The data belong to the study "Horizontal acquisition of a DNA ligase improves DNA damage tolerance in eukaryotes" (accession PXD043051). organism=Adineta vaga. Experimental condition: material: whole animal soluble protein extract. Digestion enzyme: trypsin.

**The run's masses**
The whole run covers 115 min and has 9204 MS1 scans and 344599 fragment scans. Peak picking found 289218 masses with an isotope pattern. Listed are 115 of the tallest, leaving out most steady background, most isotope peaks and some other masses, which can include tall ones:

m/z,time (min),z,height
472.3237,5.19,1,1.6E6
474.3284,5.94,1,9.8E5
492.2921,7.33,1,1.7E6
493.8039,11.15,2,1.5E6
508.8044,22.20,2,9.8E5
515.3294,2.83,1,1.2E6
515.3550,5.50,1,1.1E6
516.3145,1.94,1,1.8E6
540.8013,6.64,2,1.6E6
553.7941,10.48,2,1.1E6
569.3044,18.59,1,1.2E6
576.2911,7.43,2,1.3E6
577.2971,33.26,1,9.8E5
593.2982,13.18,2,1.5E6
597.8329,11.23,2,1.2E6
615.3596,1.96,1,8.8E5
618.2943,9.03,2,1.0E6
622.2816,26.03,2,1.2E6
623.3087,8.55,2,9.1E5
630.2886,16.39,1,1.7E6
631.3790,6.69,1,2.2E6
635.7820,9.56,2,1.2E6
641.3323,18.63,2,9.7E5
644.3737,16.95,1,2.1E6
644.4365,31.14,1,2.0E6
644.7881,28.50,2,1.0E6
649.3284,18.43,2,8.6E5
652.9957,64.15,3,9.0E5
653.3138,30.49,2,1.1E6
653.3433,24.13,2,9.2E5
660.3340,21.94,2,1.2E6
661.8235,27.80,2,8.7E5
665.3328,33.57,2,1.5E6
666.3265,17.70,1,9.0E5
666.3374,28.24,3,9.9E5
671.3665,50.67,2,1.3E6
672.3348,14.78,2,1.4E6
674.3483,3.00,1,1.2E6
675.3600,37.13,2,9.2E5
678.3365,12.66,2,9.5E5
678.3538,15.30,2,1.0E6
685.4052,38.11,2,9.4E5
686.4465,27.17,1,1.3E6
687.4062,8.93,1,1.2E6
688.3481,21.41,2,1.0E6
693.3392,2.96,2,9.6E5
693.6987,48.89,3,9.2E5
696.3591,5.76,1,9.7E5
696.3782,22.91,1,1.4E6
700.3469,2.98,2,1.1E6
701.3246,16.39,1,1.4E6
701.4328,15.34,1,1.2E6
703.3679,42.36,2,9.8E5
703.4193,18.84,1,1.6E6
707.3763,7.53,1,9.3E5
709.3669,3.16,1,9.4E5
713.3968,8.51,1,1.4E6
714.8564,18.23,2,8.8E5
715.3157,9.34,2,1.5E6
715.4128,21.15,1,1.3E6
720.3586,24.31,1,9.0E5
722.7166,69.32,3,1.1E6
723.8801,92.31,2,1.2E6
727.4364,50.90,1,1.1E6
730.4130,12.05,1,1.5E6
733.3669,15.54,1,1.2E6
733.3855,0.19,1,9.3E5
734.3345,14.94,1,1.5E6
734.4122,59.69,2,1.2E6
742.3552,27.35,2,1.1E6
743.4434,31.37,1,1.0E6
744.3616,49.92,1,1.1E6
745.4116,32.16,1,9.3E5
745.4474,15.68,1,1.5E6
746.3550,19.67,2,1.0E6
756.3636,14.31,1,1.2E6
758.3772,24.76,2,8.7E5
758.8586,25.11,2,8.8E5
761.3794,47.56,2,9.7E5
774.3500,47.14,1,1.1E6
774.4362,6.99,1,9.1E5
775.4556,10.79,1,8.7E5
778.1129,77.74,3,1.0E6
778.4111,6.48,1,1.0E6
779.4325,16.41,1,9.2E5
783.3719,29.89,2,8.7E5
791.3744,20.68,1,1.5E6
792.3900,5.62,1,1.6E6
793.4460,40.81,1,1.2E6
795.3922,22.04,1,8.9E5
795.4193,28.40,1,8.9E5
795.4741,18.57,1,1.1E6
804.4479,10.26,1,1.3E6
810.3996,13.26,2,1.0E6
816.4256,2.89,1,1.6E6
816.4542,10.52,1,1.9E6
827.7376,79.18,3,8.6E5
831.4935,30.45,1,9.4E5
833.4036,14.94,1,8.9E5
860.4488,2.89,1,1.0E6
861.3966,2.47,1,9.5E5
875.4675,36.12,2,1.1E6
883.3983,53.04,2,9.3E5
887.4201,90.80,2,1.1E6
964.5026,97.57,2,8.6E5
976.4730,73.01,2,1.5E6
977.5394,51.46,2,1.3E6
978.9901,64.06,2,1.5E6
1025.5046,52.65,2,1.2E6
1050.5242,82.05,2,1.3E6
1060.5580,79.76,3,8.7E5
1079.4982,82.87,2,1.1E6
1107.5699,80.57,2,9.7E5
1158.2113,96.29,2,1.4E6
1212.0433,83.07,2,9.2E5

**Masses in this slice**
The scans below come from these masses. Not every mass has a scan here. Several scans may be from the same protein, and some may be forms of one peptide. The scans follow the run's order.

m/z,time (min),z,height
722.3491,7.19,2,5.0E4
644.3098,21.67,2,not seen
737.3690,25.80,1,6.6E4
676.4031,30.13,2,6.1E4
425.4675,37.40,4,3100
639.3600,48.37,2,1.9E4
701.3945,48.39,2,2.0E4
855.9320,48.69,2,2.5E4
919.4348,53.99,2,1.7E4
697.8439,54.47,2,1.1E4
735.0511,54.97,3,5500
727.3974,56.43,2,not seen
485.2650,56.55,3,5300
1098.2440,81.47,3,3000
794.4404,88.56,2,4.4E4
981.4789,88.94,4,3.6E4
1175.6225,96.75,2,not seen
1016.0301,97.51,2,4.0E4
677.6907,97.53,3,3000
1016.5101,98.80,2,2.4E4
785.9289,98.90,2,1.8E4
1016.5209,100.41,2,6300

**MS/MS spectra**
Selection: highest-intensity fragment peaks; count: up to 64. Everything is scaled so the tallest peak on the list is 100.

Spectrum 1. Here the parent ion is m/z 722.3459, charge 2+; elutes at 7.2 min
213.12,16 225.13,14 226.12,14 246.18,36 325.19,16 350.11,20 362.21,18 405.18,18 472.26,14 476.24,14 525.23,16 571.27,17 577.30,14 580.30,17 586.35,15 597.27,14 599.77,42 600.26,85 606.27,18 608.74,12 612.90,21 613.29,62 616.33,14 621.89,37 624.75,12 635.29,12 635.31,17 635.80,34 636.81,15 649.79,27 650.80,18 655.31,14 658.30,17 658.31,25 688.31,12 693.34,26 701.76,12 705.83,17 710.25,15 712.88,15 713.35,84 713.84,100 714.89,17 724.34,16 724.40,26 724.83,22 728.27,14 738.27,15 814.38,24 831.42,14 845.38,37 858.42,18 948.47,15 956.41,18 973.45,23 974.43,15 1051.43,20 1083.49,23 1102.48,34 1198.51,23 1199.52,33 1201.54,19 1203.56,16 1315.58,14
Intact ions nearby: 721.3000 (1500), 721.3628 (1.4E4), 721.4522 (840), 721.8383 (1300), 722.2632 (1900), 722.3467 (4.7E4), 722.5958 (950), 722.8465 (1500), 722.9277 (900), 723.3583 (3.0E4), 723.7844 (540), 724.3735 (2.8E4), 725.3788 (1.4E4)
Top hit: KNVEQMTHDDVK (high, 99%)
From: PDZ domain-containing protein (EDS130_LOCUS11313, A0A814BSH4, Adineta ricciae)
Ion assignments: 246.18 (y2) | 476.24 (y4) | 613.29 (y5) | 845.38 (y7) | 973.45 (y8) | 1102.48 (y9) | 1201.54 (y10) | 1315.58 (y11) | 658.30 (y11(2+)) | 831.42 (b7) | 1083.49 (b9) | 1198.51 (b10) | 599.77 (b10(2+)) | 956.41 (y8-NH3) | 649.79 (y11-NH3(2+)) | 225.13 (b2-H2O) | 226.12 (b2-NH3) | 325.19 (b3-NH3) | 814.38 (b7-NH3) | 713.35 (parent-H2O(2+)) | 713.84 (parent-NH3(2+)) | 1199.52 (b10 iso1)

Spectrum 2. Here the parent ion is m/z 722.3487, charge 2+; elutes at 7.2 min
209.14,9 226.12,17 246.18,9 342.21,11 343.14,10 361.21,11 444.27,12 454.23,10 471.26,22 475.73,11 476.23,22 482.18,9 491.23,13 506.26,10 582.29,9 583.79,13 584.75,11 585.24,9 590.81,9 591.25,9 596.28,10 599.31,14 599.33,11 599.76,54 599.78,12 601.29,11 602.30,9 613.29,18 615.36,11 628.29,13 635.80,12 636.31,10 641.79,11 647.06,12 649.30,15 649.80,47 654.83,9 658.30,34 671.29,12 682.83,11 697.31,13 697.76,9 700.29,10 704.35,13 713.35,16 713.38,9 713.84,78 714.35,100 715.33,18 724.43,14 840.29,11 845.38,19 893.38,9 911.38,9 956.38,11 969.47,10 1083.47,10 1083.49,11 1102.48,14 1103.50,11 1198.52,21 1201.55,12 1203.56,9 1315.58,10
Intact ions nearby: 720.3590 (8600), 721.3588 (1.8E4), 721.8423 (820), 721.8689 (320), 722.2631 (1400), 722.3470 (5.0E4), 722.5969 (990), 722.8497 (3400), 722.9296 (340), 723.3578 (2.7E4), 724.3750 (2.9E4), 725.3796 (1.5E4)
The same precursor as scan 1 and at about the same time. Shared peaks include scan 1's y2, y4, y5, y7, y9, y10, y11 and y11(2+).
Top hit: KNVEQMTHDDVK (high, 99%)
From: PDZ domain-containing protein (EDS130_LOCUS11313, A0A814BSH4, Adineta ricciae)
Ion assignments: 246.18 (y2) | 361.21 (y3) | 476.23 (y4) | 613.29 (y5) | 714.35 (y6) | 845.38 (y7) | 1102.48 (y9) | 1201.55 (y10) | 601.29 (y10(2+)) | 1315.58 (y11) | 658.30 (y11(2+)) | 342.21 (b3) | 471.26 (b4) | 599.31 (b5) | 1083.49 (b9) | 1198.52 (b10) | 599.76 (b10(2+)) | 649.30 (b11(2+)) | 697.31 (y6-NH3) | 649.80 (y11-NH3(2+)) | 226.12 (b2-NH3) | 454.23 (b4-NH3) | 582.29 (b5-NH3) | 475.73 (b8-H2O(2+)) | 591.25 (b10-NH3(2+)) | 713.35 (parent-H2O(2+)) | 713.84 (parent-NH3(2+))

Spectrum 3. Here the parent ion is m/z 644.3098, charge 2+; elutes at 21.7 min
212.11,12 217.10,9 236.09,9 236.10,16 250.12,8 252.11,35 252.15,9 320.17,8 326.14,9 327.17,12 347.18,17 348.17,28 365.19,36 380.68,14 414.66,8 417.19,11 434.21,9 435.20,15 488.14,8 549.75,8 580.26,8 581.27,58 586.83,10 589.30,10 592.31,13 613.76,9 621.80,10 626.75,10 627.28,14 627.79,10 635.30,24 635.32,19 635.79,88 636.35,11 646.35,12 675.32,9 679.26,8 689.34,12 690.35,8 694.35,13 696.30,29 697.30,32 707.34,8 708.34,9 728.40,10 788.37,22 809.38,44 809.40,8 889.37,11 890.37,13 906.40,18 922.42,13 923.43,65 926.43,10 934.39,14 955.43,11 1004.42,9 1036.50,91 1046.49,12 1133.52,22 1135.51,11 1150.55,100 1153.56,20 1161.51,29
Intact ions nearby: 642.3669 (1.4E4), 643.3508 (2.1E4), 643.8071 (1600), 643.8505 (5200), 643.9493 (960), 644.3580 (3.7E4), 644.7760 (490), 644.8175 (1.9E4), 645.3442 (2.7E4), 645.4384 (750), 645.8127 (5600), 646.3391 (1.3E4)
Top hit: HNLNIDENYR (high, 99%)
From: PDZ domain-containing protein (EDS130_LOCUS11313, A0A814BSH4, Adineta ricciae)
Ion assignments: 581.27 (y4) | 696.30 (y5) | 809.38 (y6) | 923.43 (y7) | 1036.50 (y8) | 1150.55 (y9) | 252.11 (b2) | 365.19 (b3) | 592.31 (b5) | 707.34 (b6) | 320.17 (y2-H2O) | 434.21 (y3-H2O) | 435.20 (y3-NH3) | 679.26 (y5-NH3) | 906.40 (y7-NH3) | 1133.52 (y9-NH3) | 347.18 (b3-H2O) | 348.17 (b3-NH3) | 689.34 (b6-H2O) | 635.30 (parent-H2O(2+)) | 635.79 (parent-NH3(2+))

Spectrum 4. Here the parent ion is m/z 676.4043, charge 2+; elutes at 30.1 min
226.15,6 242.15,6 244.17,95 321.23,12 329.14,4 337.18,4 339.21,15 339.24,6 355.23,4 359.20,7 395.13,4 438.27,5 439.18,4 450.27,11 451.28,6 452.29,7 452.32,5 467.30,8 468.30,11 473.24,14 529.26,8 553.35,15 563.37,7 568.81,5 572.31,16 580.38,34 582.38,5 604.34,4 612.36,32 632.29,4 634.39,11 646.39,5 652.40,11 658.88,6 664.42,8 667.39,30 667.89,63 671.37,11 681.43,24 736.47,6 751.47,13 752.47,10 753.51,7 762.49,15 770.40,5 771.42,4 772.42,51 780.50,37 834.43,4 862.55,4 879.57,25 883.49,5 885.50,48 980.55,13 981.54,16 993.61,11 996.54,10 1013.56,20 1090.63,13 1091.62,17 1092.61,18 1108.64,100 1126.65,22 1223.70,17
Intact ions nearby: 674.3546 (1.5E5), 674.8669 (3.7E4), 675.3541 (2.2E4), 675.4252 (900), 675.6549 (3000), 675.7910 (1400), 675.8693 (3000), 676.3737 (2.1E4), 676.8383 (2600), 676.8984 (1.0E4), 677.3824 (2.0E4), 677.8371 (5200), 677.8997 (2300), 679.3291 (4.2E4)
Top hit: KPLQLTVVNDPK (high, 99%)
From: PDZ domain-containing protein (EDS130_LOCUS11313, A0A814BSH4, Adineta ricciae)
Ion assignments: 244.17 (y2) | 359.20 (y3) | 473.24 (y4) | 572.31 (y5) | 671.37 (y6) | 772.42 (y7) | 885.50 (y8) | 1013.56 (y9) | 1126.65 (y10) | 1223.70 (y11) | 612.36 (y11(2+)) | 226.15 (b2) | 339.24 (b3) | 467.30 (b4) | 580.38 (b5) | 681.43 (b6) | 780.50 (b7) | 879.57 (b8) | 993.61 (b9) | 1108.64 (b10) | 996.54 (y9-NH3) | 321.23 (b3-H2O) | 450.27 (b4-NH3) | 762.49 (b7-H2O) | 862.55 (b8-NH3) | 1090.63 (b10-H2O) | 1091.62 (b10-NH3) | 667.39 (parent-H2O(2+)) | 667.89 (parent-NH3(2+)) | 242.15 (internal LQ) | 339.21 (internal PLQ) | 355.23 (internal LQL) | 452.29 (internal PLQL) | 652.40 (internal PLQLTV) | 1092.61 (b10-NH3 iso1)

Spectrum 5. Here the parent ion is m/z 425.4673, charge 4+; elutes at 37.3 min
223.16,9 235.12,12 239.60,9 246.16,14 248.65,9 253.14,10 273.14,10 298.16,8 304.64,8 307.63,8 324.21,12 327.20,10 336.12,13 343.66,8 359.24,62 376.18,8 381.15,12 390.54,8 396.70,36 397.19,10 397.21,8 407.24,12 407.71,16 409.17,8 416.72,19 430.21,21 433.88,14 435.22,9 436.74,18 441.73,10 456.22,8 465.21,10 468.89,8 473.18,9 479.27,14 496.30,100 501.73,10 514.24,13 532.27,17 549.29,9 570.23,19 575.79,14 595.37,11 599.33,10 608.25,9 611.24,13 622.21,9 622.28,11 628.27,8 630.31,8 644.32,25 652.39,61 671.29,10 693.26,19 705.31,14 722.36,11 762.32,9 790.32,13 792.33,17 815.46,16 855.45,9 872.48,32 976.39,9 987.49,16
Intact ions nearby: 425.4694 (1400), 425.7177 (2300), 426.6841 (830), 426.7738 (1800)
Top hit: KWPHYDGYGVHLAR (high, 99%)
From: PDZ domain-containing protein (EDS130_LOCUS11313, A0A814BSH4, Adineta ricciae)
Ion assignments: 246.16 (y2) | 359.24 (y3) | 496.30 (y4) | 248.65 (y4(2+)) | 595.37 (y5) | 652.39 (y6) | 815.46 (y7) | 872.48 (y8) | 436.74 (y8(2+)) | 987.49 (y9) | 575.79 (y10(2+)) | 644.32 (y11(2+)) | 549.29 (b4) | 479.27 (y4-NH3) | 855.45 (y8-NH3) | 298.16 (b2-NH3) | 532.27 (b4-NH3) | 235.12 (internal PH) | 336.12 (internal YDG) | 473.18 (internal HYDG)

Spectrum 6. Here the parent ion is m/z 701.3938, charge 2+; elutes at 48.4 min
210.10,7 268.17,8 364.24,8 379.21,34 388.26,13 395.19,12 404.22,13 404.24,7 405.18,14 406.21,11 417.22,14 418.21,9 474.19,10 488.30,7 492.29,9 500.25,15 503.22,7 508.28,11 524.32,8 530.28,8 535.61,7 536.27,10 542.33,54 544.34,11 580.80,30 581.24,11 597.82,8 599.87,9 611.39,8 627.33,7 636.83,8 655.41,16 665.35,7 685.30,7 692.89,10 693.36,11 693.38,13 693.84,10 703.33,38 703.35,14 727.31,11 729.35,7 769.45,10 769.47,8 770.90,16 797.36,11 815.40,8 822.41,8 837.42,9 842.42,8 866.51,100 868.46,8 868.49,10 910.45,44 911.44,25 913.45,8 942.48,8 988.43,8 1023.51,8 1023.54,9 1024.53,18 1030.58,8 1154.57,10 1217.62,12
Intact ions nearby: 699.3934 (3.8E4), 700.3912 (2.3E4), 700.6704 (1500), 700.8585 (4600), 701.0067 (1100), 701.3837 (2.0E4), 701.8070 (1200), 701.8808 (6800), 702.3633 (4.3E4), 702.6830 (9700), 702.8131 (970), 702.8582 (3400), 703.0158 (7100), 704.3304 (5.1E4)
Top hit: IATSYPNLPGQLK (fairly high, 90%)
From: a variant or close relative of PDZ domain-containing protein (EDS130_LOCUS11313, A0A814BSH4, Adineta ricciae)
Ion assignments: 388.26 (y3) | 542.33 (y5) | 655.41 (y6) | 769.45 (y7) | 866.51 (y8) | 536.27 (b5) | 268.17 (b3-H2O) | 729.35 (b7-H2O) | 508.28 (a5) | 692.89 (parent-NH3(2+)) | 693.38 (parent-NH3(2+) iso1)

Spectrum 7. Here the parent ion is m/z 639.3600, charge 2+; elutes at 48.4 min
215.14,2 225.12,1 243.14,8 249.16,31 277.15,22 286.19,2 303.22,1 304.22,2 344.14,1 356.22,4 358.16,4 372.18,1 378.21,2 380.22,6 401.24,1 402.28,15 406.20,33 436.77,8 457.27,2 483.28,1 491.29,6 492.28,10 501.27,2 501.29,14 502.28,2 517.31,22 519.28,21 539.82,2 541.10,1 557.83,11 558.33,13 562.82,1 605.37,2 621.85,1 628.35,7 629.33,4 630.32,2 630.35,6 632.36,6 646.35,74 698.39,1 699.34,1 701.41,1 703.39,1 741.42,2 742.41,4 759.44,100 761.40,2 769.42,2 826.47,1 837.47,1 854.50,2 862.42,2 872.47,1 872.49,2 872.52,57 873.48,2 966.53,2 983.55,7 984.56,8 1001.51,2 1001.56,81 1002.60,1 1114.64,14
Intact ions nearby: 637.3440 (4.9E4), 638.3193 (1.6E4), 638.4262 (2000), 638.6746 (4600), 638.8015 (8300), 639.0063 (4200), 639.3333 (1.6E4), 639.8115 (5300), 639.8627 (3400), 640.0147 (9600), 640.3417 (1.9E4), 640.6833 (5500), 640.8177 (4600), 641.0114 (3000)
Top hit: YLELIES(fo)VKR (fairly high, 90%)
From: PDZ domain-containing protein (EDS130_LOCUS11313, A0A814BSH4, Adineta ricciae)
Ion assignments: 402.28 (y3) | 517.31 (y4) | 646.35 (y5) | 759.44 (y6) | 380.22 (y6(2+)) | 872.52 (y7) | 436.77 (y7(2+)) | 1001.56 (y8) | 501.29 (y8(2+)) | 1114.64 (y9) | 557.83 (y9(2+)) | 277.15 (b2) | 406.20 (b3) | 519.28 (b4) | 632.36 (b5) | 761.40 (b6) | 286.19 (y2-NH3) | 628.35 (y5-H2O) | 629.33 (y5-NH3) | 741.42 (y6-H2O) | 742.41 (y6-NH3) | 854.50 (y7-H2O) | 983.55 (y8-H2O) | 492.28 (y8-H2O(2+)) | 501.27 (b4-H2O) | 249.16 (a2) | 378.21 (a3) | 491.29 (a4) | 630.35 (parent-H2O(2+)) | 215.14 (internal LE-CO) | 225.12 (internal LE-H2O) | 243.14 (internal LE) | 344.14 (internal ES(fo)V) | 356.22 (internal LEL) | 558.33 (y9(2+) iso1) | 984.56 (y8-H2O iso1)

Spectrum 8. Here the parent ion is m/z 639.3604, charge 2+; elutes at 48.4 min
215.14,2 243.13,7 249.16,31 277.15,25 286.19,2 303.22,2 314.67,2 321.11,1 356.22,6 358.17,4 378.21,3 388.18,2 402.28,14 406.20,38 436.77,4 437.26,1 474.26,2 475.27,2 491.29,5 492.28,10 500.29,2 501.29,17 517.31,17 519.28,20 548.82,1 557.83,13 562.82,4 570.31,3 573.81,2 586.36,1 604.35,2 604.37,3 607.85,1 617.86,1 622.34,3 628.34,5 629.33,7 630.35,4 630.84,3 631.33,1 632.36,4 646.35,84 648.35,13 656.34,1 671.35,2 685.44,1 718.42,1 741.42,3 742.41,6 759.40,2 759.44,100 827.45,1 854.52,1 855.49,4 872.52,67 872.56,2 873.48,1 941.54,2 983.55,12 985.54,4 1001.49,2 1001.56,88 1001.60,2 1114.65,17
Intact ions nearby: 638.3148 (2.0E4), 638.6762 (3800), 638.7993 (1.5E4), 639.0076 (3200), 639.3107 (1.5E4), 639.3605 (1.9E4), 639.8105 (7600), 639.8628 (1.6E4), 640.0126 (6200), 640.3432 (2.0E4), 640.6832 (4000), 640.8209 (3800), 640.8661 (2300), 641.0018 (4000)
Same precursor as scan 7 and at about the same time. Shared peaks include that scan's y5, y6, y7, y7(2+), y8, y8(2+), y9 and y9(2+).
Top hit: YLELIES(fo)VKR (fairly high, 90%)
From: PDZ domain-containing protein (EDS130_LOCUS11313, A0A814BSH4, Adineta ricciae)
Ion assignments: 303.22 (y2) | 402.28 (y3) | 517.31 (y4) | 646.35 (y5) | 759.44 (y6) | 872.52 (y7) | 436.77 (y7(2+)) | 1001.56 (y8) | 501.29 (y8(2+)) | 1114.65 (y9) | 557.83 (y9(2+)) | 277.15 (b2) | 406.20 (b3) | 519.28 (b4) | 632.36 (b5) | 286.19 (y2-NH3) | 500.29 (y4-NH3) | 628.34 (y5-H2O) | 629.33 (y5-NH3) | 314.67 (y5-H2O(2+)) | 741.42 (y6-H2O) | 742.41 (y6-NH3) | 854.52 (y7-H2O) | 855.49 (y7-NH3) | 983.55 (y8-H2O) | 492.28 (y8-H2O(2+)) | 548.82 (y9-H2O(2+)) | 388.18 (b3-H2O) | 249.16 (a2) | 378.21 (a3) | 491.29 (a4) | 604.37 (a5) | 630.35 (parent-H2O(2+)) | 630.84 (parent-NH3(2+)) | 215.14 (internal LE-CO) | 243.13 (internal LE) | 356.22 (internal LEL)

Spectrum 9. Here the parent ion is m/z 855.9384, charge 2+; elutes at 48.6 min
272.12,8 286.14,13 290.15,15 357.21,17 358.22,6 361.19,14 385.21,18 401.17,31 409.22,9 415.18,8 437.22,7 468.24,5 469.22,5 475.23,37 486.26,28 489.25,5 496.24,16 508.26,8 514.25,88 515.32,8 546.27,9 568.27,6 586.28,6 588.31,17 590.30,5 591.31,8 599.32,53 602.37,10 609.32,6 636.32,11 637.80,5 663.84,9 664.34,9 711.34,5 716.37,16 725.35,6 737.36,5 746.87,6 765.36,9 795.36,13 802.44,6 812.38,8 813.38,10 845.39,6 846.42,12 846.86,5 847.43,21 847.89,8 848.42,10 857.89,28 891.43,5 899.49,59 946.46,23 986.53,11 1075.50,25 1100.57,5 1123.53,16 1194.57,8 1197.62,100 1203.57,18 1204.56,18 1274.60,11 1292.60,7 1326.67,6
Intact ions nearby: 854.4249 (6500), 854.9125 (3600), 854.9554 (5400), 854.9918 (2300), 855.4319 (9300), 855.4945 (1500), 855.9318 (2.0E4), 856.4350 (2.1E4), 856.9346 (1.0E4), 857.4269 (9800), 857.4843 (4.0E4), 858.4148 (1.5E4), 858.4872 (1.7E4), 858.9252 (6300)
Top hit: IGDVEPNSPAESGGLLR (high, 99%)
From: PDZ domain-containing protein (EDS130_LOCUS11313, A0A814BSH4, Adineta ricciae)
Ion assignments: 515.32 (y5) | 602.37 (y6) | 802.44 (y8) | 899.49 (y9) | 986.53 (y10) | 1100.57 (y11) | 1197.62 (y12) | 599.32 (y12(2+)) | 1326.67 (y13) | 663.84 (y13(2+)) | 286.14 (b3) | 385.21 (b4) | 514.25 (b5) | 725.35 (b7) | 812.38 (b8) | 590.30 (y12-H2O(2+)) | 496.24 (b5-H2O) | 795.36 (b8-NH3) | 891.43 (b9-H2O) | 357.21 (a4) | 486.26 (a5) | 847.43 (parent-NH3(2+)) | 272.12 (internal GDV) | 401.17 (internal GDVE) | 664.34 (y13(2+) iso1)
Probably mixed in: FAAFAQETEQIGNER, 2+, precursor 855.91. Ions: 290.15 (b3) | 475.23 (y4) | 588.31 (y5) | 636.32 (b6) | 716.37 (y6) | 765.36 (b7) | 946.46 (y8) | 1075.50 (y9) | 1203.57 (y10) | 1274.60 (y11)

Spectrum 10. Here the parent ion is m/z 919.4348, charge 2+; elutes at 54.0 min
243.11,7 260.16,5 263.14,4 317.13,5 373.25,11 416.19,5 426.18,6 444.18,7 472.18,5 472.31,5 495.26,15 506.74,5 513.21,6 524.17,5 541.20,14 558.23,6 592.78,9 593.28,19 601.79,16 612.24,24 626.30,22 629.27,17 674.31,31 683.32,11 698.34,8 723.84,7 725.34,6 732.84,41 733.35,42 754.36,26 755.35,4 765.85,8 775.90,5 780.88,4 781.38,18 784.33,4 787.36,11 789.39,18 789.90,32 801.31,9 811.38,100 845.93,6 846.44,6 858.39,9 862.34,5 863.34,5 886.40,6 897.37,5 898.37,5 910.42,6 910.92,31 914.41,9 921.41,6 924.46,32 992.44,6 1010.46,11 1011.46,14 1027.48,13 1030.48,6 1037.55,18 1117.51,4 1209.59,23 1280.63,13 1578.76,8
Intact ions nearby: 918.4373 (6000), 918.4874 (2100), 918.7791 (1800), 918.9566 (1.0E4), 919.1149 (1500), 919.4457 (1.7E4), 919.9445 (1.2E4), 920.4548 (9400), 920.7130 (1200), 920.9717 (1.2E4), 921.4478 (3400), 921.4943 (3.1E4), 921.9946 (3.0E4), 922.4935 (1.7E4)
Top hit: GKGNSNAGDLIGGAMNAYK (fairly high, 90%)
From: EF-hand domain-containing protein (EDS130_LOCUS35435, A0A814JG64, Adineta ricciae)
Ion assignments: 495.26 (y4) | 626.30 (y5) | 754.36 (y7) | 811.38 (y8) | 924.46 (y9) | 1037.55 (y10) | 1209.59 (y12) | 1280.63 (y13) | 732.84 (y15-NH3(2+)) | 784.33 (b9-NH3) | 243.11 (internal NAG) | 317.13 (internal AMN) | 733.35 (y15-NH3(2+) iso1)
Probably mixed in: KNNNC(cam)GVATAATYVIIQ, 2+, precursor 918.97. Ions: 260.16 (y2) | 373.25 (y3) | 472.31 (y4) | 858.39 (b8) | 1030.48 (b10)

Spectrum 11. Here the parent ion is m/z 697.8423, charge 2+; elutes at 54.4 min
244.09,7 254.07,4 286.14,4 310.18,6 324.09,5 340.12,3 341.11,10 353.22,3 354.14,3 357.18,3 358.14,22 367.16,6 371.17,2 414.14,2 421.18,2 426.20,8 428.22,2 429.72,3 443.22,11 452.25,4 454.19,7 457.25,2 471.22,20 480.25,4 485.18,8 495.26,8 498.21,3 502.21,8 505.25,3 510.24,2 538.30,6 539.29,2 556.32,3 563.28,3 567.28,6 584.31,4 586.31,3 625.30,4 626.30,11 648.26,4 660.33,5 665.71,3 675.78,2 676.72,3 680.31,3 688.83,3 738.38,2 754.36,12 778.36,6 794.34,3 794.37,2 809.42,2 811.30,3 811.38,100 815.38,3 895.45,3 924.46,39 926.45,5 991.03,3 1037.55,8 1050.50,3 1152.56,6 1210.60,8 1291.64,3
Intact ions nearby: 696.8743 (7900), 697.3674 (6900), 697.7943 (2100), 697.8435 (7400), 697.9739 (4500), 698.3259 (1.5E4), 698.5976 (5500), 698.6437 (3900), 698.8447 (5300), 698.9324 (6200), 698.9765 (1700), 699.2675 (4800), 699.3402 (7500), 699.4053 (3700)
Compared with scan 10, this peptide measures about 443.18 Da lighter. Recurring here: scan 10's y4, y5, y7, y8, y9 and y10.
Top hit: NAGDLIGGAMNAYK (high, 99%)
From: EF-hand domain-containing protein (EDS130_LOCUS35435, A0A814JG64, Adineta ricciae)
Ion assignments: 310.18 (y2) | 495.26 (y4) | 626.30 (y5) | 754.36 (y7) | 811.38 (y8) | 924.46 (y9) | 1037.55 (y10) | 358.14 (b4) | 471.22 (b5) | 584.31 (b6) | 680.31 (y6-NH3) | 340.12 (b4-H2O) | 341.11 (b4-NH3) | 454.19 (b5-NH3) | 567.28 (b6-NH3) | 443.22 (a5) | 688.83 (parent-H2O(2+)) | 244.09 (internal AGD) | 286.14 (internal GDL) | 357.18 (internal AGDL)

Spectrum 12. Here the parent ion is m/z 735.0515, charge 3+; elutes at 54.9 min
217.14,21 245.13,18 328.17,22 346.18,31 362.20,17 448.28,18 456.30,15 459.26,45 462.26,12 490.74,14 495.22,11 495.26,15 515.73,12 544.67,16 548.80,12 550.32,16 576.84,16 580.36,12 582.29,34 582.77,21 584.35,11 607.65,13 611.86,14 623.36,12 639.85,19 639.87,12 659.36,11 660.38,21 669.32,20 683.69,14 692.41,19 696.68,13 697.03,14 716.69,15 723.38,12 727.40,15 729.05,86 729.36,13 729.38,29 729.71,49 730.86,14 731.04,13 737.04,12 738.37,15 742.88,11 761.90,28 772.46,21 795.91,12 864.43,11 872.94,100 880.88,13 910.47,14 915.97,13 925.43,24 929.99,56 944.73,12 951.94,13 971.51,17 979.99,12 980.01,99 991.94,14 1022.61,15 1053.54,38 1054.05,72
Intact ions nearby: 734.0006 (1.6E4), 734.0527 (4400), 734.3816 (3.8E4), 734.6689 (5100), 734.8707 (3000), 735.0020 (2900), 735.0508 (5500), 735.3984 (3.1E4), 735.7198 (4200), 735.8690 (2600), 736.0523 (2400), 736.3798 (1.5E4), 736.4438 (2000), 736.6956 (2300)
Top hit: no peptide assigned

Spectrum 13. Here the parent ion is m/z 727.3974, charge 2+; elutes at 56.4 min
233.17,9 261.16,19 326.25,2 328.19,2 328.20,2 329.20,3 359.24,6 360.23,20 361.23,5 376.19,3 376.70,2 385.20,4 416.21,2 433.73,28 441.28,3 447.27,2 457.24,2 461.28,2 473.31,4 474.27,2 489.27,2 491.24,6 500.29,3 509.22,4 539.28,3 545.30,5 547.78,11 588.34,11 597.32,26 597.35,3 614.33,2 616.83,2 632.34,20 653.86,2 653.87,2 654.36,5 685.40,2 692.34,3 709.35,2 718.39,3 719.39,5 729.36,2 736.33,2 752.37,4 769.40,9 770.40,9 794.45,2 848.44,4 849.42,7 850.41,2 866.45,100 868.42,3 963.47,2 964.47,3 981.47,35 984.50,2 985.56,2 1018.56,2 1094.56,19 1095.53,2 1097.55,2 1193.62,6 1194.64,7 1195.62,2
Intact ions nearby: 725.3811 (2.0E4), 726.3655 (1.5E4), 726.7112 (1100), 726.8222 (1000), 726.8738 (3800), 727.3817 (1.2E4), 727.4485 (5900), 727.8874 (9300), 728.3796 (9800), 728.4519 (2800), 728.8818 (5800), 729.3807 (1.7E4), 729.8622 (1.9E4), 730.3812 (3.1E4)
Top hit: FLVLDPHSADLAR (high, 99%)
From: PDZ domain-containing protein (EDS130_LOCUS11313, A0A814BSH4, Adineta ricciae)
Ion assignments: 359.24 (y3) | 474.27 (y4) | 545.30 (y5) | 632.34 (y6) | 769.40 (y7) | 385.20 (y7(2+)) | 866.45 (y8) | 433.73 (y8(2+)) | 981.47 (y9) | 491.24 (y9(2+)) | 1094.56 (y10) | 547.78 (y10(2+)) | 1193.62 (y11) | 597.32 (y11(2+)) | 653.86 (y12(2+)) | 261.16 (b2) | 360.23 (b3) | 473.31 (b4) | 588.34 (b5) | 685.40 (b6) | 1095.53 (b10) | 457.24 (y4-NH3) | 614.33 (y6-H2O) | 752.37 (y7-NH3) | 848.44 (y8-H2O) | 849.42 (y8-NH3) | 963.47 (y9-H2O) | 964.47 (y9-NH3) | 539.28 (b10-H2O(2+)) | 233.17 (a2) | 718.39 (parent-H2O(2+)) | 328.19 (internal VLD)

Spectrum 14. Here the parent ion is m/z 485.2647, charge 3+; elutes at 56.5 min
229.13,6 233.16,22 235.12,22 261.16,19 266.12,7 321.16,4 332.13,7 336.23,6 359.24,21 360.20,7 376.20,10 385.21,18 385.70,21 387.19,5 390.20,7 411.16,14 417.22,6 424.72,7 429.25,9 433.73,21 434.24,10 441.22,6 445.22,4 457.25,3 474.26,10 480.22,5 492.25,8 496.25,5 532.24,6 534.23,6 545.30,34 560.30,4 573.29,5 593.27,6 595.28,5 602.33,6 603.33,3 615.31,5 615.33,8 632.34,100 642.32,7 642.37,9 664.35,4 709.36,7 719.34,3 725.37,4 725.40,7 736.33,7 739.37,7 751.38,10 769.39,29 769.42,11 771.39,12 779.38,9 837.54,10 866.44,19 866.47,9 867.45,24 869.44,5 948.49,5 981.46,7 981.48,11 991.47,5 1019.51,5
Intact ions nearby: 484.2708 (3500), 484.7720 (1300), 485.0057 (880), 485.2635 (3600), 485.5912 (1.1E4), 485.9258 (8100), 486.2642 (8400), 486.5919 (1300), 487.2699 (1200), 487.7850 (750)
Same neutral mass as scan 13, at another charge and at about the same time. Recurring here: scan 13's y4, y5, y6, y7, y7(2+), y8, y8(2+) and y9.
Top hit: FLVLDPHSADLAR (high, 99%)
From: PDZ domain-containing protein (EDS130_LOCUS11313, A0A814BSH4, Adineta ricciae)
Ion assignments: 359.24 (y3) | 474.26 (y4) | 545.30 (y5) | 632.34 (y6) | 769.39 (y7) | 385.21 (y7(2+)) | 866.44 (y8) | 433.73 (y8(2+)) | 981.48 (y9) | 261.16 (b2) | 229.13 (y2-NH3) | 457.25 (y4-NH3) | 615.31 (y6-NH3) | 751.38 (y7-H2O) | 376.20 (y7-H2O(2+)) | 424.72 (y8-H2O(2+)) | 233.16 (a2) | 235.12 (internal PH) | 411.16 (internal HSAD)

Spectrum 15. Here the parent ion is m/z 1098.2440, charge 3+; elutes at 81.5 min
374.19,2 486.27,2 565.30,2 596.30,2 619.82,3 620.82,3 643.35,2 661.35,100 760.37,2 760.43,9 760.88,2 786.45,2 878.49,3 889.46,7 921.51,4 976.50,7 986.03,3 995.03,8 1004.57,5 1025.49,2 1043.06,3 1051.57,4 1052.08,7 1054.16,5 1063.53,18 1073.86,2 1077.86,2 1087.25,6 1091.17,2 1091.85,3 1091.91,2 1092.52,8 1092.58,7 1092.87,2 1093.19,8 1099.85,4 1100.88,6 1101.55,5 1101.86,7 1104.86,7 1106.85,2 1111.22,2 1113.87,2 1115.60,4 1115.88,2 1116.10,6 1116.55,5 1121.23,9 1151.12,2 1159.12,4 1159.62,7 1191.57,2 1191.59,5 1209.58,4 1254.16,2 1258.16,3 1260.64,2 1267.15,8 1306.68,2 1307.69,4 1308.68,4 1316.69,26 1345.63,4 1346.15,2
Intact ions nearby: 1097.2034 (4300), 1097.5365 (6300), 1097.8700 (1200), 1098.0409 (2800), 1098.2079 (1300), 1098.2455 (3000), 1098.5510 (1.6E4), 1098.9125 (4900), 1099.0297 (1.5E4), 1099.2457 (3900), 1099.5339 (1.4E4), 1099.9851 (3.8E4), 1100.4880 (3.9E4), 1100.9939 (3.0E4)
Top hit: TLPTIVHIEPIINETTSEIQSSEVPSTQTK (fairly high, 90%)
From: a variant or close relative of PDZ domain-containing protein (EDS130_LOCUS11313, A0A814BSH4, Adineta ricciae)
Ion assignments: 661.35 (y6) | 760.43 (y7) | 889.46 (y8) | 976.50 (y9) | 1063.53 (y10) | 1191.59 (y11) | 596.30 (y11(2+)) | 760.88 (y14(2+)) | 1004.57 (b9) | 995.03 (b18(2+)) | 1051.57 (b19(2+)) | 1115.60 (b20(2+)) | 1159.12 (b21(2+)) | 1267.15 (b23(2+)) | 1316.69 (b24(2+)) | 643.35 (y6-H2O) | 878.49 (b16-NH3(2+)) | 921.51 (b17-H2O(2+)) | 986.03 (b18-H2O(2+)) | 1043.06 (b19-NH3(2+)) | 1258.16 (b23-H2O(2+)) | 1307.69 (b24-H2O(2+)) | 1092.58 (parent-NH3(3+)) | 1052.08 (b19(2+) iso1) | 1116.10 (b20(2+) iso1) | 1159.62 (b21(2+) iso1)

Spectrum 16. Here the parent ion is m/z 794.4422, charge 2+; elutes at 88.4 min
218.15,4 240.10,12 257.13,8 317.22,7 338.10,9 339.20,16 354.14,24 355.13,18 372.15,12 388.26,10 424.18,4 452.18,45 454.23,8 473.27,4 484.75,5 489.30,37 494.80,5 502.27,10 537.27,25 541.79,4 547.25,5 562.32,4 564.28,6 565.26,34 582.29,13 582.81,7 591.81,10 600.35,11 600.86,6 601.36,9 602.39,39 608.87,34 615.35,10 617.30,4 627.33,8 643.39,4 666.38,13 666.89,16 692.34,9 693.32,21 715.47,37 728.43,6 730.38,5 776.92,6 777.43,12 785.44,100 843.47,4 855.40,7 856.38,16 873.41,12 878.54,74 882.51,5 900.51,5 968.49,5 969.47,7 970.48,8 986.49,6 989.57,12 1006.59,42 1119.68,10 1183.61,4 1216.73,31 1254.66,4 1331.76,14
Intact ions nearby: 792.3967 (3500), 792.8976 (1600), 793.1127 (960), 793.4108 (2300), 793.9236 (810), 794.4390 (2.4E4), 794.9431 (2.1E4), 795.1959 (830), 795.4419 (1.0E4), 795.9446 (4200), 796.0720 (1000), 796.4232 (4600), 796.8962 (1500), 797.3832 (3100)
Top hit: QQDPLQYIITAVAK (high, 99%)
From: a variant or close relative of PDZ domain-containing protein (EDS130_LOCUS11313, A0A814BSH4, Adineta ricciae)
Ion assignments: 218.15 (y2) | 317.22 (y3) | 388.26 (y4) | 489.30 (y5) | 602.39 (y6) | 715.47 (y7) | 878.54 (y8) | 1006.59 (y9) | 1119.68 (y10) | 1216.73 (y11) | 608.87 (y11(2+)) | 1331.76 (y12) | 666.38 (y12(2+)) | 257.13 (b2) | 372.15 (b3) | 582.29 (b5) | 873.41 (b7) | 986.49 (b8) | 989.57 (y9-NH3) | 494.80 (y9-H2O(2+)) | 600.35 (y11-NH3(2+)) | 240.10 (b2-NH3) | 354.14 (b3-H2O) | 355.13 (b3-NH3) | 452.18 (b4-NH3) | 564.28 (b5-H2O) | 565.26 (b5-NH3) | 692.34 (b6-H2O) | 693.32 (b6-NH3) | 855.40 (b7-H2O) | 856.38 (b7-NH3) | 968.49 (b8-H2O) | 969.47 (b8-NH3) | 1183.61 (b10-NH3) | 785.44 (parent-H2O(2+)) | 339.20 (internal PLQ) | 454.23 (internal QDPL) | 502.27 (internal PLQY) | 615.35 (internal PLQYI) | 728.43 (internal PLQYII) | 970.48 (b8-NH3 iso1)

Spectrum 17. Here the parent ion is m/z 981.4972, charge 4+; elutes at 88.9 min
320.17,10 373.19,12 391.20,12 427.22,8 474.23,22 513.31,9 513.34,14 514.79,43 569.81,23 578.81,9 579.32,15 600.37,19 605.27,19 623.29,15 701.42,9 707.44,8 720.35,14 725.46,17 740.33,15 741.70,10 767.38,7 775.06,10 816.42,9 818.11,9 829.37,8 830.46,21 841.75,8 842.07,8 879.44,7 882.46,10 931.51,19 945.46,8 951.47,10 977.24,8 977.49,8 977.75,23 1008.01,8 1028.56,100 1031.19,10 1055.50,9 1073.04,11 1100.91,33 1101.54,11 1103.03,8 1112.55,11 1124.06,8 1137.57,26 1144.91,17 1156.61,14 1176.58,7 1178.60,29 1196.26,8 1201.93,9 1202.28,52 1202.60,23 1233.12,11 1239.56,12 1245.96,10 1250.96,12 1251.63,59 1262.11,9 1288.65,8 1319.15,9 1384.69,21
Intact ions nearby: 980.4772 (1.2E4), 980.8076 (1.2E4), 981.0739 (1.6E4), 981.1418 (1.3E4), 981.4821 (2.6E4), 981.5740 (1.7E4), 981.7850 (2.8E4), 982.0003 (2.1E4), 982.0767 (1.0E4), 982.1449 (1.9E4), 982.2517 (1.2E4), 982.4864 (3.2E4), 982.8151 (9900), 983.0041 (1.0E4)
Top hit: MAFATLPLSELKDYGYDLHDIQLMQPTETSPVGLK with an M+1 precursor (very low, 35%); else MAFATLPLSELKDYGYDLHDIQ(deam)LMQPTETSPVGLK (very low, 15%)
From: a variant or close relative of PDZ domain-containing protein (EDS130_LOCUS11313, A0A814BSH4, Adineta ricciae), if the peptide is right
Ion assignments for the leading candidate: 513.34 (y5) | 600.37 (y6) | 701.42 (y7) | 830.46 (y8) | 931.51 (y9) | 1028.56 (y10) | 514.79 (y10(2+)) | 1156.61 (y11) | 578.81 (y11(2+)) | 1202.60 (b32(3+)) | 569.81 (y11-H2O(2+)) | 373.19 (internal QLM) | 391.20 (internal AFAT) | 427.22 (internal PLSE) | 579.32 (y11(2+) iso1)

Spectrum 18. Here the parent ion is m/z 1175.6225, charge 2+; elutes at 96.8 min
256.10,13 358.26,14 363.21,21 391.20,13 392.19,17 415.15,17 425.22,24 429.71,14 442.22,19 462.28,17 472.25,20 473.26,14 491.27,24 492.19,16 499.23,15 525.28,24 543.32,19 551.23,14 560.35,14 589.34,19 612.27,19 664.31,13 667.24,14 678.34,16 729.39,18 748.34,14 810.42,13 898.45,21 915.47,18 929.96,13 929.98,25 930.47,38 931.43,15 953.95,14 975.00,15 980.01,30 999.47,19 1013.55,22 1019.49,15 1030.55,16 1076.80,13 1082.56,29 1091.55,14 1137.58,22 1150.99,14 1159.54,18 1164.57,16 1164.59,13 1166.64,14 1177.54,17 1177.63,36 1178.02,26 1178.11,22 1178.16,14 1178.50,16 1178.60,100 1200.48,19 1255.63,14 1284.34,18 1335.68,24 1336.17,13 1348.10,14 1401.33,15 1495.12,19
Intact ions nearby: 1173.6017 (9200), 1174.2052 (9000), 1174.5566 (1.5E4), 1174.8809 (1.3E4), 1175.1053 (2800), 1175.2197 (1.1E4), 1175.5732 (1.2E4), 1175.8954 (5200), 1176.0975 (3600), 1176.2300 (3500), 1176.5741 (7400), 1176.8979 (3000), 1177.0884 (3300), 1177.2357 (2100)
Top hit: unassigned

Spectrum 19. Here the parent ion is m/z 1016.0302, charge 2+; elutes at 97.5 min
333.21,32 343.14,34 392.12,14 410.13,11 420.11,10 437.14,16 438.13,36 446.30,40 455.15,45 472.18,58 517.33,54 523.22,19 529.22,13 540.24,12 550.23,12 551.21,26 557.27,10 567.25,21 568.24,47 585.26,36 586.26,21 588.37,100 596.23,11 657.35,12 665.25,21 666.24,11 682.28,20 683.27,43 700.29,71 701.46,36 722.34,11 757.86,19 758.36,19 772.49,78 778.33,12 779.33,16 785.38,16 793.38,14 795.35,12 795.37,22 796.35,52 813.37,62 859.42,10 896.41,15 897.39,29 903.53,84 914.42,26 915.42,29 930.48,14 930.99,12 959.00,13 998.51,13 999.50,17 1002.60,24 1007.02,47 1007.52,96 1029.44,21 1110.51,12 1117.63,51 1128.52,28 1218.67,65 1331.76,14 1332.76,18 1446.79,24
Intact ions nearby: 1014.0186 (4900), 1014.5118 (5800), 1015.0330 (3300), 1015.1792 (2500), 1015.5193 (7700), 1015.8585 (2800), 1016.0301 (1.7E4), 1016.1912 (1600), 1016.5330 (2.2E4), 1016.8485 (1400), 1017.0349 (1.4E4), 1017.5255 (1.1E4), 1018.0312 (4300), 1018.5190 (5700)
Top hit: NGNGELDITDVMALAAIVSK (fairly high, 90%); else NGNGELDLTDVMALAAIVSK (very low, 10%)
From: EF-hand domain-containing protein (EDS130_LOCUS35435, A0A814JG64, Adineta ricciae)
Ion assignments for the leading candidate: 333.21 (y3) | 446.30 (y4) | 517.33 (y5) | 588.37 (y6) | 701.46 (y7) | 772.49 (y8) | 903.53 (y9) | 1002.60 (y10) | 1117.63 (y11) | 1218.67 (y12) | 1331.76 (y13) | 1446.79 (y14) | 959.00 (y19(2+)) | 343.14 (b4) | 472.18 (b5) | 585.26 (b6) | 700.29 (b7) | 813.37 (b8) | 914.42 (b9) | 1029.44 (b10) | 1128.52 (b11) | 455.15 (b5-NH3) | 567.25 (b6-H2O) | 568.24 (b6-NH3) | 682.28 (b7-H2O) | 683.27 (b7-NH3) | 796.35 (b8-NH3) | 896.41 (b9-H2O) | 897.39 (b9-NH3) | 1110.51 (b11-H2O) | 557.27 (a6) | 785.38 (a8) | 1007.02 (parent-H2O(2+)) | 1007.52 (parent-NH3(2+)) | 915.42 (b9 iso1) | 1332.76 (y13 iso1)

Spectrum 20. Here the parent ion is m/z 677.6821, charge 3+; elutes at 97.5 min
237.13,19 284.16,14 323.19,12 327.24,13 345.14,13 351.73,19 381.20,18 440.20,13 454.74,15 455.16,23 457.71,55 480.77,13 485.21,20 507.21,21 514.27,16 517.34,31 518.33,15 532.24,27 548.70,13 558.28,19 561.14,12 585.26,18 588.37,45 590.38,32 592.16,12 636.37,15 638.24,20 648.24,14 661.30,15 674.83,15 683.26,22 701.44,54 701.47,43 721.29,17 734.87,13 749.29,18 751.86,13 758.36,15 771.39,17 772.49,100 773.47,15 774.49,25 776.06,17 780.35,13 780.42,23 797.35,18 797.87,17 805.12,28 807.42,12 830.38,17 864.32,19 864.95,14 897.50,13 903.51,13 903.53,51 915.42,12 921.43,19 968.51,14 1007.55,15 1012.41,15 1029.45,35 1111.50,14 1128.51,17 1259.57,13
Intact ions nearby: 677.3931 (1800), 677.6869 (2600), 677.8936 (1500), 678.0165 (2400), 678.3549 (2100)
Same neutral mass as scan 19, at another charge and at about the same time. Recurring here: that scan's b6, b10, b11, y5, y6, y7, y8 and y9.
Top hit: NGNGELDITDVMALAAIVSK (medium, 80%); else NGNGELDLTDVMALAAIVSK (very low, 10%)
From: EF-hand domain-containing protein (EDS130_LOCUS35435, A0A814JG64, Adineta ricciae)
Ion assignments for the leading candidate: 517.34 (y5) | 588.37 (y6) | 701.47 (y7) | 772.49 (y8) | 903.53 (y9) | 585.26 (b6) | 1029.45 (b10) | 1128.51 (b11) | 1259.57 (b12) | 864.95 (y17-NH3(2+)) | 683.26 (b7-NH3) | 1012.41 (b10-NH3) | 1111.50 (b11-NH3)

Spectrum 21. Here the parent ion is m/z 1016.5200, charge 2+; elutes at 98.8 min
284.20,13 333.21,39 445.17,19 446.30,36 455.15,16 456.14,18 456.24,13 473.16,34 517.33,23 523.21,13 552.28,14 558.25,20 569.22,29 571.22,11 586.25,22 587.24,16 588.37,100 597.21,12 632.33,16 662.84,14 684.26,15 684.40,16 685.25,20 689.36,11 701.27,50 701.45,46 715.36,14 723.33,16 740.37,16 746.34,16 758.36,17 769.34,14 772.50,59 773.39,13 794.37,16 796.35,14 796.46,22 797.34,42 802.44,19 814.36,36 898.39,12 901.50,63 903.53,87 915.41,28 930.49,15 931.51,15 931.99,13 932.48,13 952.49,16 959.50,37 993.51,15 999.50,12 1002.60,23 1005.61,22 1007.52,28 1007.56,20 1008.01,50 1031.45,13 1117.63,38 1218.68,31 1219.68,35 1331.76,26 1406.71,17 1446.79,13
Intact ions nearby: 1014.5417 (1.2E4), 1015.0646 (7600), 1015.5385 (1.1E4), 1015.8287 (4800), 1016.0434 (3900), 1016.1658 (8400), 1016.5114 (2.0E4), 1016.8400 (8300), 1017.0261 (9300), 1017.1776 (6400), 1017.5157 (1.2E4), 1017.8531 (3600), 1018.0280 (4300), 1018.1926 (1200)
Compared with scan 19, the neutral mass is about 0.98 Da heavier. The peaks in common include that scan's y7, y8, y9, y10, y11, y12, y13 and y14. Moved by the same mass: scan 19's b5 to 473.16, b6 to 586.25, b7 to 701.27, b8 to 814.36, b9 to 915.41.
Top hit: NGN(deam)GELDITDVMALAAIVSK (low, 55%); else N(deam)GNGELDITDVMALAAIVSK (very low, 35%)
From: EF-hand domain-containing protein (EDS130_LOCUS35435, A0A814JG64, Adineta ricciae)
Ion assignments for the leading candidate: 333.21 (y3) | 446.30 (y4) | 517.33 (y5) | 588.37 (y6) | 701.45 (y7) | 772.50 (y8) | 903.53 (y9) | 1002.60 (y10) | 1117.63 (y11) | 1218.68 (y12) | 1331.76 (y13) | 1446.79 (y14) | 959.50 (y19(2+)) | 473.16 (b5) | 586.25 (b6) | 701.27 (b7) | 814.36 (b8) | 915.41 (b9) | 455.15 (b5-H2O) | 456.14 (b5-NH3) | 569.22 (b6-NH3) | 684.26 (b7-NH3) | 796.35 (b8-H2O) | 797.34 (b8-NH3) | 898.39 (b9-NH3) | 445.17 (a5) | 558.25 (a6) | 1007.52 (parent-H2O(2+)) | 1008.01 (parent-NH3(2+)) | 284.20 (internal AIV) | 1219.68 (y12 iso1)

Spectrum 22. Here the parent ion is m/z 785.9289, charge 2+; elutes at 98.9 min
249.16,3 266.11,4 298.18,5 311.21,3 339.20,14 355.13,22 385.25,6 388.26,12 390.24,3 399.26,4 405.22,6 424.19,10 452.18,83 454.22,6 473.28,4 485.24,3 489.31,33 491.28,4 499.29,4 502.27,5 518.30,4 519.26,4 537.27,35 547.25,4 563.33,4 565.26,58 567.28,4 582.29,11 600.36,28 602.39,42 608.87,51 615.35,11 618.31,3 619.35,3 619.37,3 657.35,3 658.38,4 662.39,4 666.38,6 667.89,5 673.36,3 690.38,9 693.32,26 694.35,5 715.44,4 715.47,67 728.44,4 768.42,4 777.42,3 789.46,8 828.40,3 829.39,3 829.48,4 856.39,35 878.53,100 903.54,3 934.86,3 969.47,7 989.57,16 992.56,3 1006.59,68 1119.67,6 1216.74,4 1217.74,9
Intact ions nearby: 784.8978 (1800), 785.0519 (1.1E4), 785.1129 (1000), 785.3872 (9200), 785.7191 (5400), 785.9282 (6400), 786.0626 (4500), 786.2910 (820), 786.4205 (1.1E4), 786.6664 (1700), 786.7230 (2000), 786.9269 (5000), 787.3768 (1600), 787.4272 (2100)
Compared with scan 16, the neutral mass is about 17.03 Da lighter. Recurring here: that scan's y6, y7, y8, y9, y10, y11, y11(2+) and y12(2+). Shifted by that mass: that scan's b3 to 355.13, b5 to 565.26, b7 to 856.39, b8 to 969.47.
Top hit: (pyro)-QQDPLQYIITAVAK (high, 99%)
From: a variant or close relative of PDZ domain-containing protein (EDS130_LOCUS11313, A0A814BSH4, Adineta ricciae)
Ion assignments: 388.26 (y4) | 489.31 (y5) | 602.39 (y6) | 715.47 (y7) | 878.53 (y8) | 1006.59 (y9) | 1119.67 (y10) | 1216.74 (y11) | 608.87 (y11(2+)) | 666.38 (y12(2+)) | 355.13 (b3) | 452.18 (b4) | 565.26 (b5) | 693.32 (b6) | 856.39 (b7) | 969.47 (b8) | 989.57 (y9-NH3) | 600.36 (y11-NH3(2+)) | 547.25 (b5-H2O) | 424.19 (a4) | 537.27 (a5) | 828.40 (a7) | 777.42 (parent-NH3(2+)) | 339.20 (internal PLQ) | 390.24 (internal YII) | 399.26 (internal IITA) | 405.22 (internal LQY) | 502.27 (internal PLQY) | 518.30 (internal LQYI) | 615.35 (internal PLQYI) | 728.44 (internal PLQYII)

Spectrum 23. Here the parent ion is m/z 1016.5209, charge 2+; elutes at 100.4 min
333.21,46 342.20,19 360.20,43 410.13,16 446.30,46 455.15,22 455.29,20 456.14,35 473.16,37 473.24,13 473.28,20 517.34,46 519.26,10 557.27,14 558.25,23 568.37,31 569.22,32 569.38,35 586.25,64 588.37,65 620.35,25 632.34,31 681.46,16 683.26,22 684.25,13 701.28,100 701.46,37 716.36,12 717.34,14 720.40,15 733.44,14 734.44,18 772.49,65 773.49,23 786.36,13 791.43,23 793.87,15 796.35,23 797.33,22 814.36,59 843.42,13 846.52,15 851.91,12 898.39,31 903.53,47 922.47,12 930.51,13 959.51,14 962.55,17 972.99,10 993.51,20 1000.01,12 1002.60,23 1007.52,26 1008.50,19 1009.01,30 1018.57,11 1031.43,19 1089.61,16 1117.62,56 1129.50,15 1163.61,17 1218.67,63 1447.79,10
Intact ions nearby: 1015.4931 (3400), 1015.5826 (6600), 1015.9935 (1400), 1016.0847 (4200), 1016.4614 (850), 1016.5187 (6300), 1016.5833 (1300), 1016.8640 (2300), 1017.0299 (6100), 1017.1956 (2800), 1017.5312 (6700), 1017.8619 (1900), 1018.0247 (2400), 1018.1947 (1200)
Top hit: NGN(deam)GELDITDVMALAAIVSK (low, 45%); else N(deam)GNGELDITDVMALAAIVSK (low, 45%)
From: EF-hand domain-containing protein (EDS130_LOCUS35435, A0A814JG64, Adineta ricciae)
Ion assignments for the leading candidate: 333.21 (y3) | 446.30 (y4) | 517.34 (y5) | 588.37 (y6) | 701.46 (y7) | 772.49 (y8) | 903.53 (y9) | 1002.60 (y10) | 1117.62 (y11) | 1218.67 (y12) | 959.51 (y19(2+)) | 473.16 (b5) | 586.25 (b6) | 701.28 (b7) | 814.36 (b8) | 1129.50 (b11) | 922.47 (y18-NH3(2+)) | 455.15 (b5-H2O) | 456.14 (b5-NH3) | 569.22 (b6-NH3) | 683.26 (b7-H2O) | 684.25 (b7-NH3) | 796.35 (b8-H2O) | 797.33 (b8-NH3) | 898.39 (b9-NH3) | 558.25 (a6) | 786.36 (a8) | 1007.52 (parent-H2O(2+)) | 342.20 (internal LDI)

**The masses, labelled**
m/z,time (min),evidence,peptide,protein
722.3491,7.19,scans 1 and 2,KNVEQMTHDDVK,PDZ domain-containing protein (A0A814BSH4)
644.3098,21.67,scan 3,HNLNIDENYR,PDZ domain-containing protein (A0A814BSH4)
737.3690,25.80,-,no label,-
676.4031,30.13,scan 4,KPLQLTVVNDPK,PDZ domain-containing protein (A0A814BSH4)
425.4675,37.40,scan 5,KWPHYDGYGVHLAR,PDZ domain-containing protein (A0A814BSH4)
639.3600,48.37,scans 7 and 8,YLELIES(fo)VKR,PDZ domain-containing protein (A0A814BSH4)
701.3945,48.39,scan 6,IATSYPNLPGQLK,a variant or close relative of PDZ domain-containing protein (A0A814BSH4)
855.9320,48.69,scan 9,IGDVEPNSPAESGGLLR,PDZ domain-containing protein (A0A814BSH4)
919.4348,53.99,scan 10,GKGNSNAGDLIGGAMNAYK,EF-hand domain-containing protein (A0A814JG64)
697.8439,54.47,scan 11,NAGDLIGGAMNAYK,EF-hand domain-containing protein (A0A814JG64)
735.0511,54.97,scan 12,no label,-
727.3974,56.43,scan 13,FLVLDPHSADLAR,PDZ domain-containing protein (A0A814BSH4)
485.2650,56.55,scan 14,FLVLDPHSADLAR,PDZ domain-containing protein (A0A814BSH4)
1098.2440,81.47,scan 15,TLPTIVHIEPIINETTSEIQSSEVPSTQTK,a variant or close relative of PDZ domain-containing protein (A0A814BSH4)
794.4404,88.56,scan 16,QQDPLQYIITAVAK,a variant or close relative of PDZ domain-containing protein (A0A814BSH4)
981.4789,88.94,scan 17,MAFATLPLSELKDYGYDLHDIQLMQPTETSPVGLK with an M+1 precursor (only a guess),"a variant or close relative of PDZ domain-containing protein (A0A814BSH4), if the peptide is right"
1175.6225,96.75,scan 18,no label,-
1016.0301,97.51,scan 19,NGNGELDITDVMALAAIVSK,EF-hand domain-containing protein (A0A814JG64)
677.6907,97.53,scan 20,NGNGELDITDVMALAAIVSK (I or L uncertain),EF-hand domain-containing protein (A0A814JG64)
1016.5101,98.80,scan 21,NGN(deam)GELDITDVMALAAIVSK (site uncertain),EF-hand domain-containing protein (A0A814JG64)
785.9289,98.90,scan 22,(pyro)-QQDPLQYIITAVAK,a variant or close relative of PDZ domain-containing protein (A0A814BSH4)
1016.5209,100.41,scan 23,NGN(deam)GELDITDVMALAAIVSK (site uncertain),EF-hand domain-containing protein (A0A814JG64)

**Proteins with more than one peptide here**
- Scans 1, 2, 3, 4, 5, 6, 7, 8, 9, 13, 14, 15, 16 and 22: 10 peptides of PDZ domain-containing protein (EDS130_LOCUS11313, A0A814BSH4, Adineta ricciae) or of its close relatives. Scan 17 may belong here too.
- Scans 10, 11, 19, 20, 21 and 23: 3 peptides of EF-hand domain-containing protein (EDS130_LOCUS35435, A0A814JG64, Adineta ricciae). These scans cover residues 77-95 and 208-227 of its 246 residues.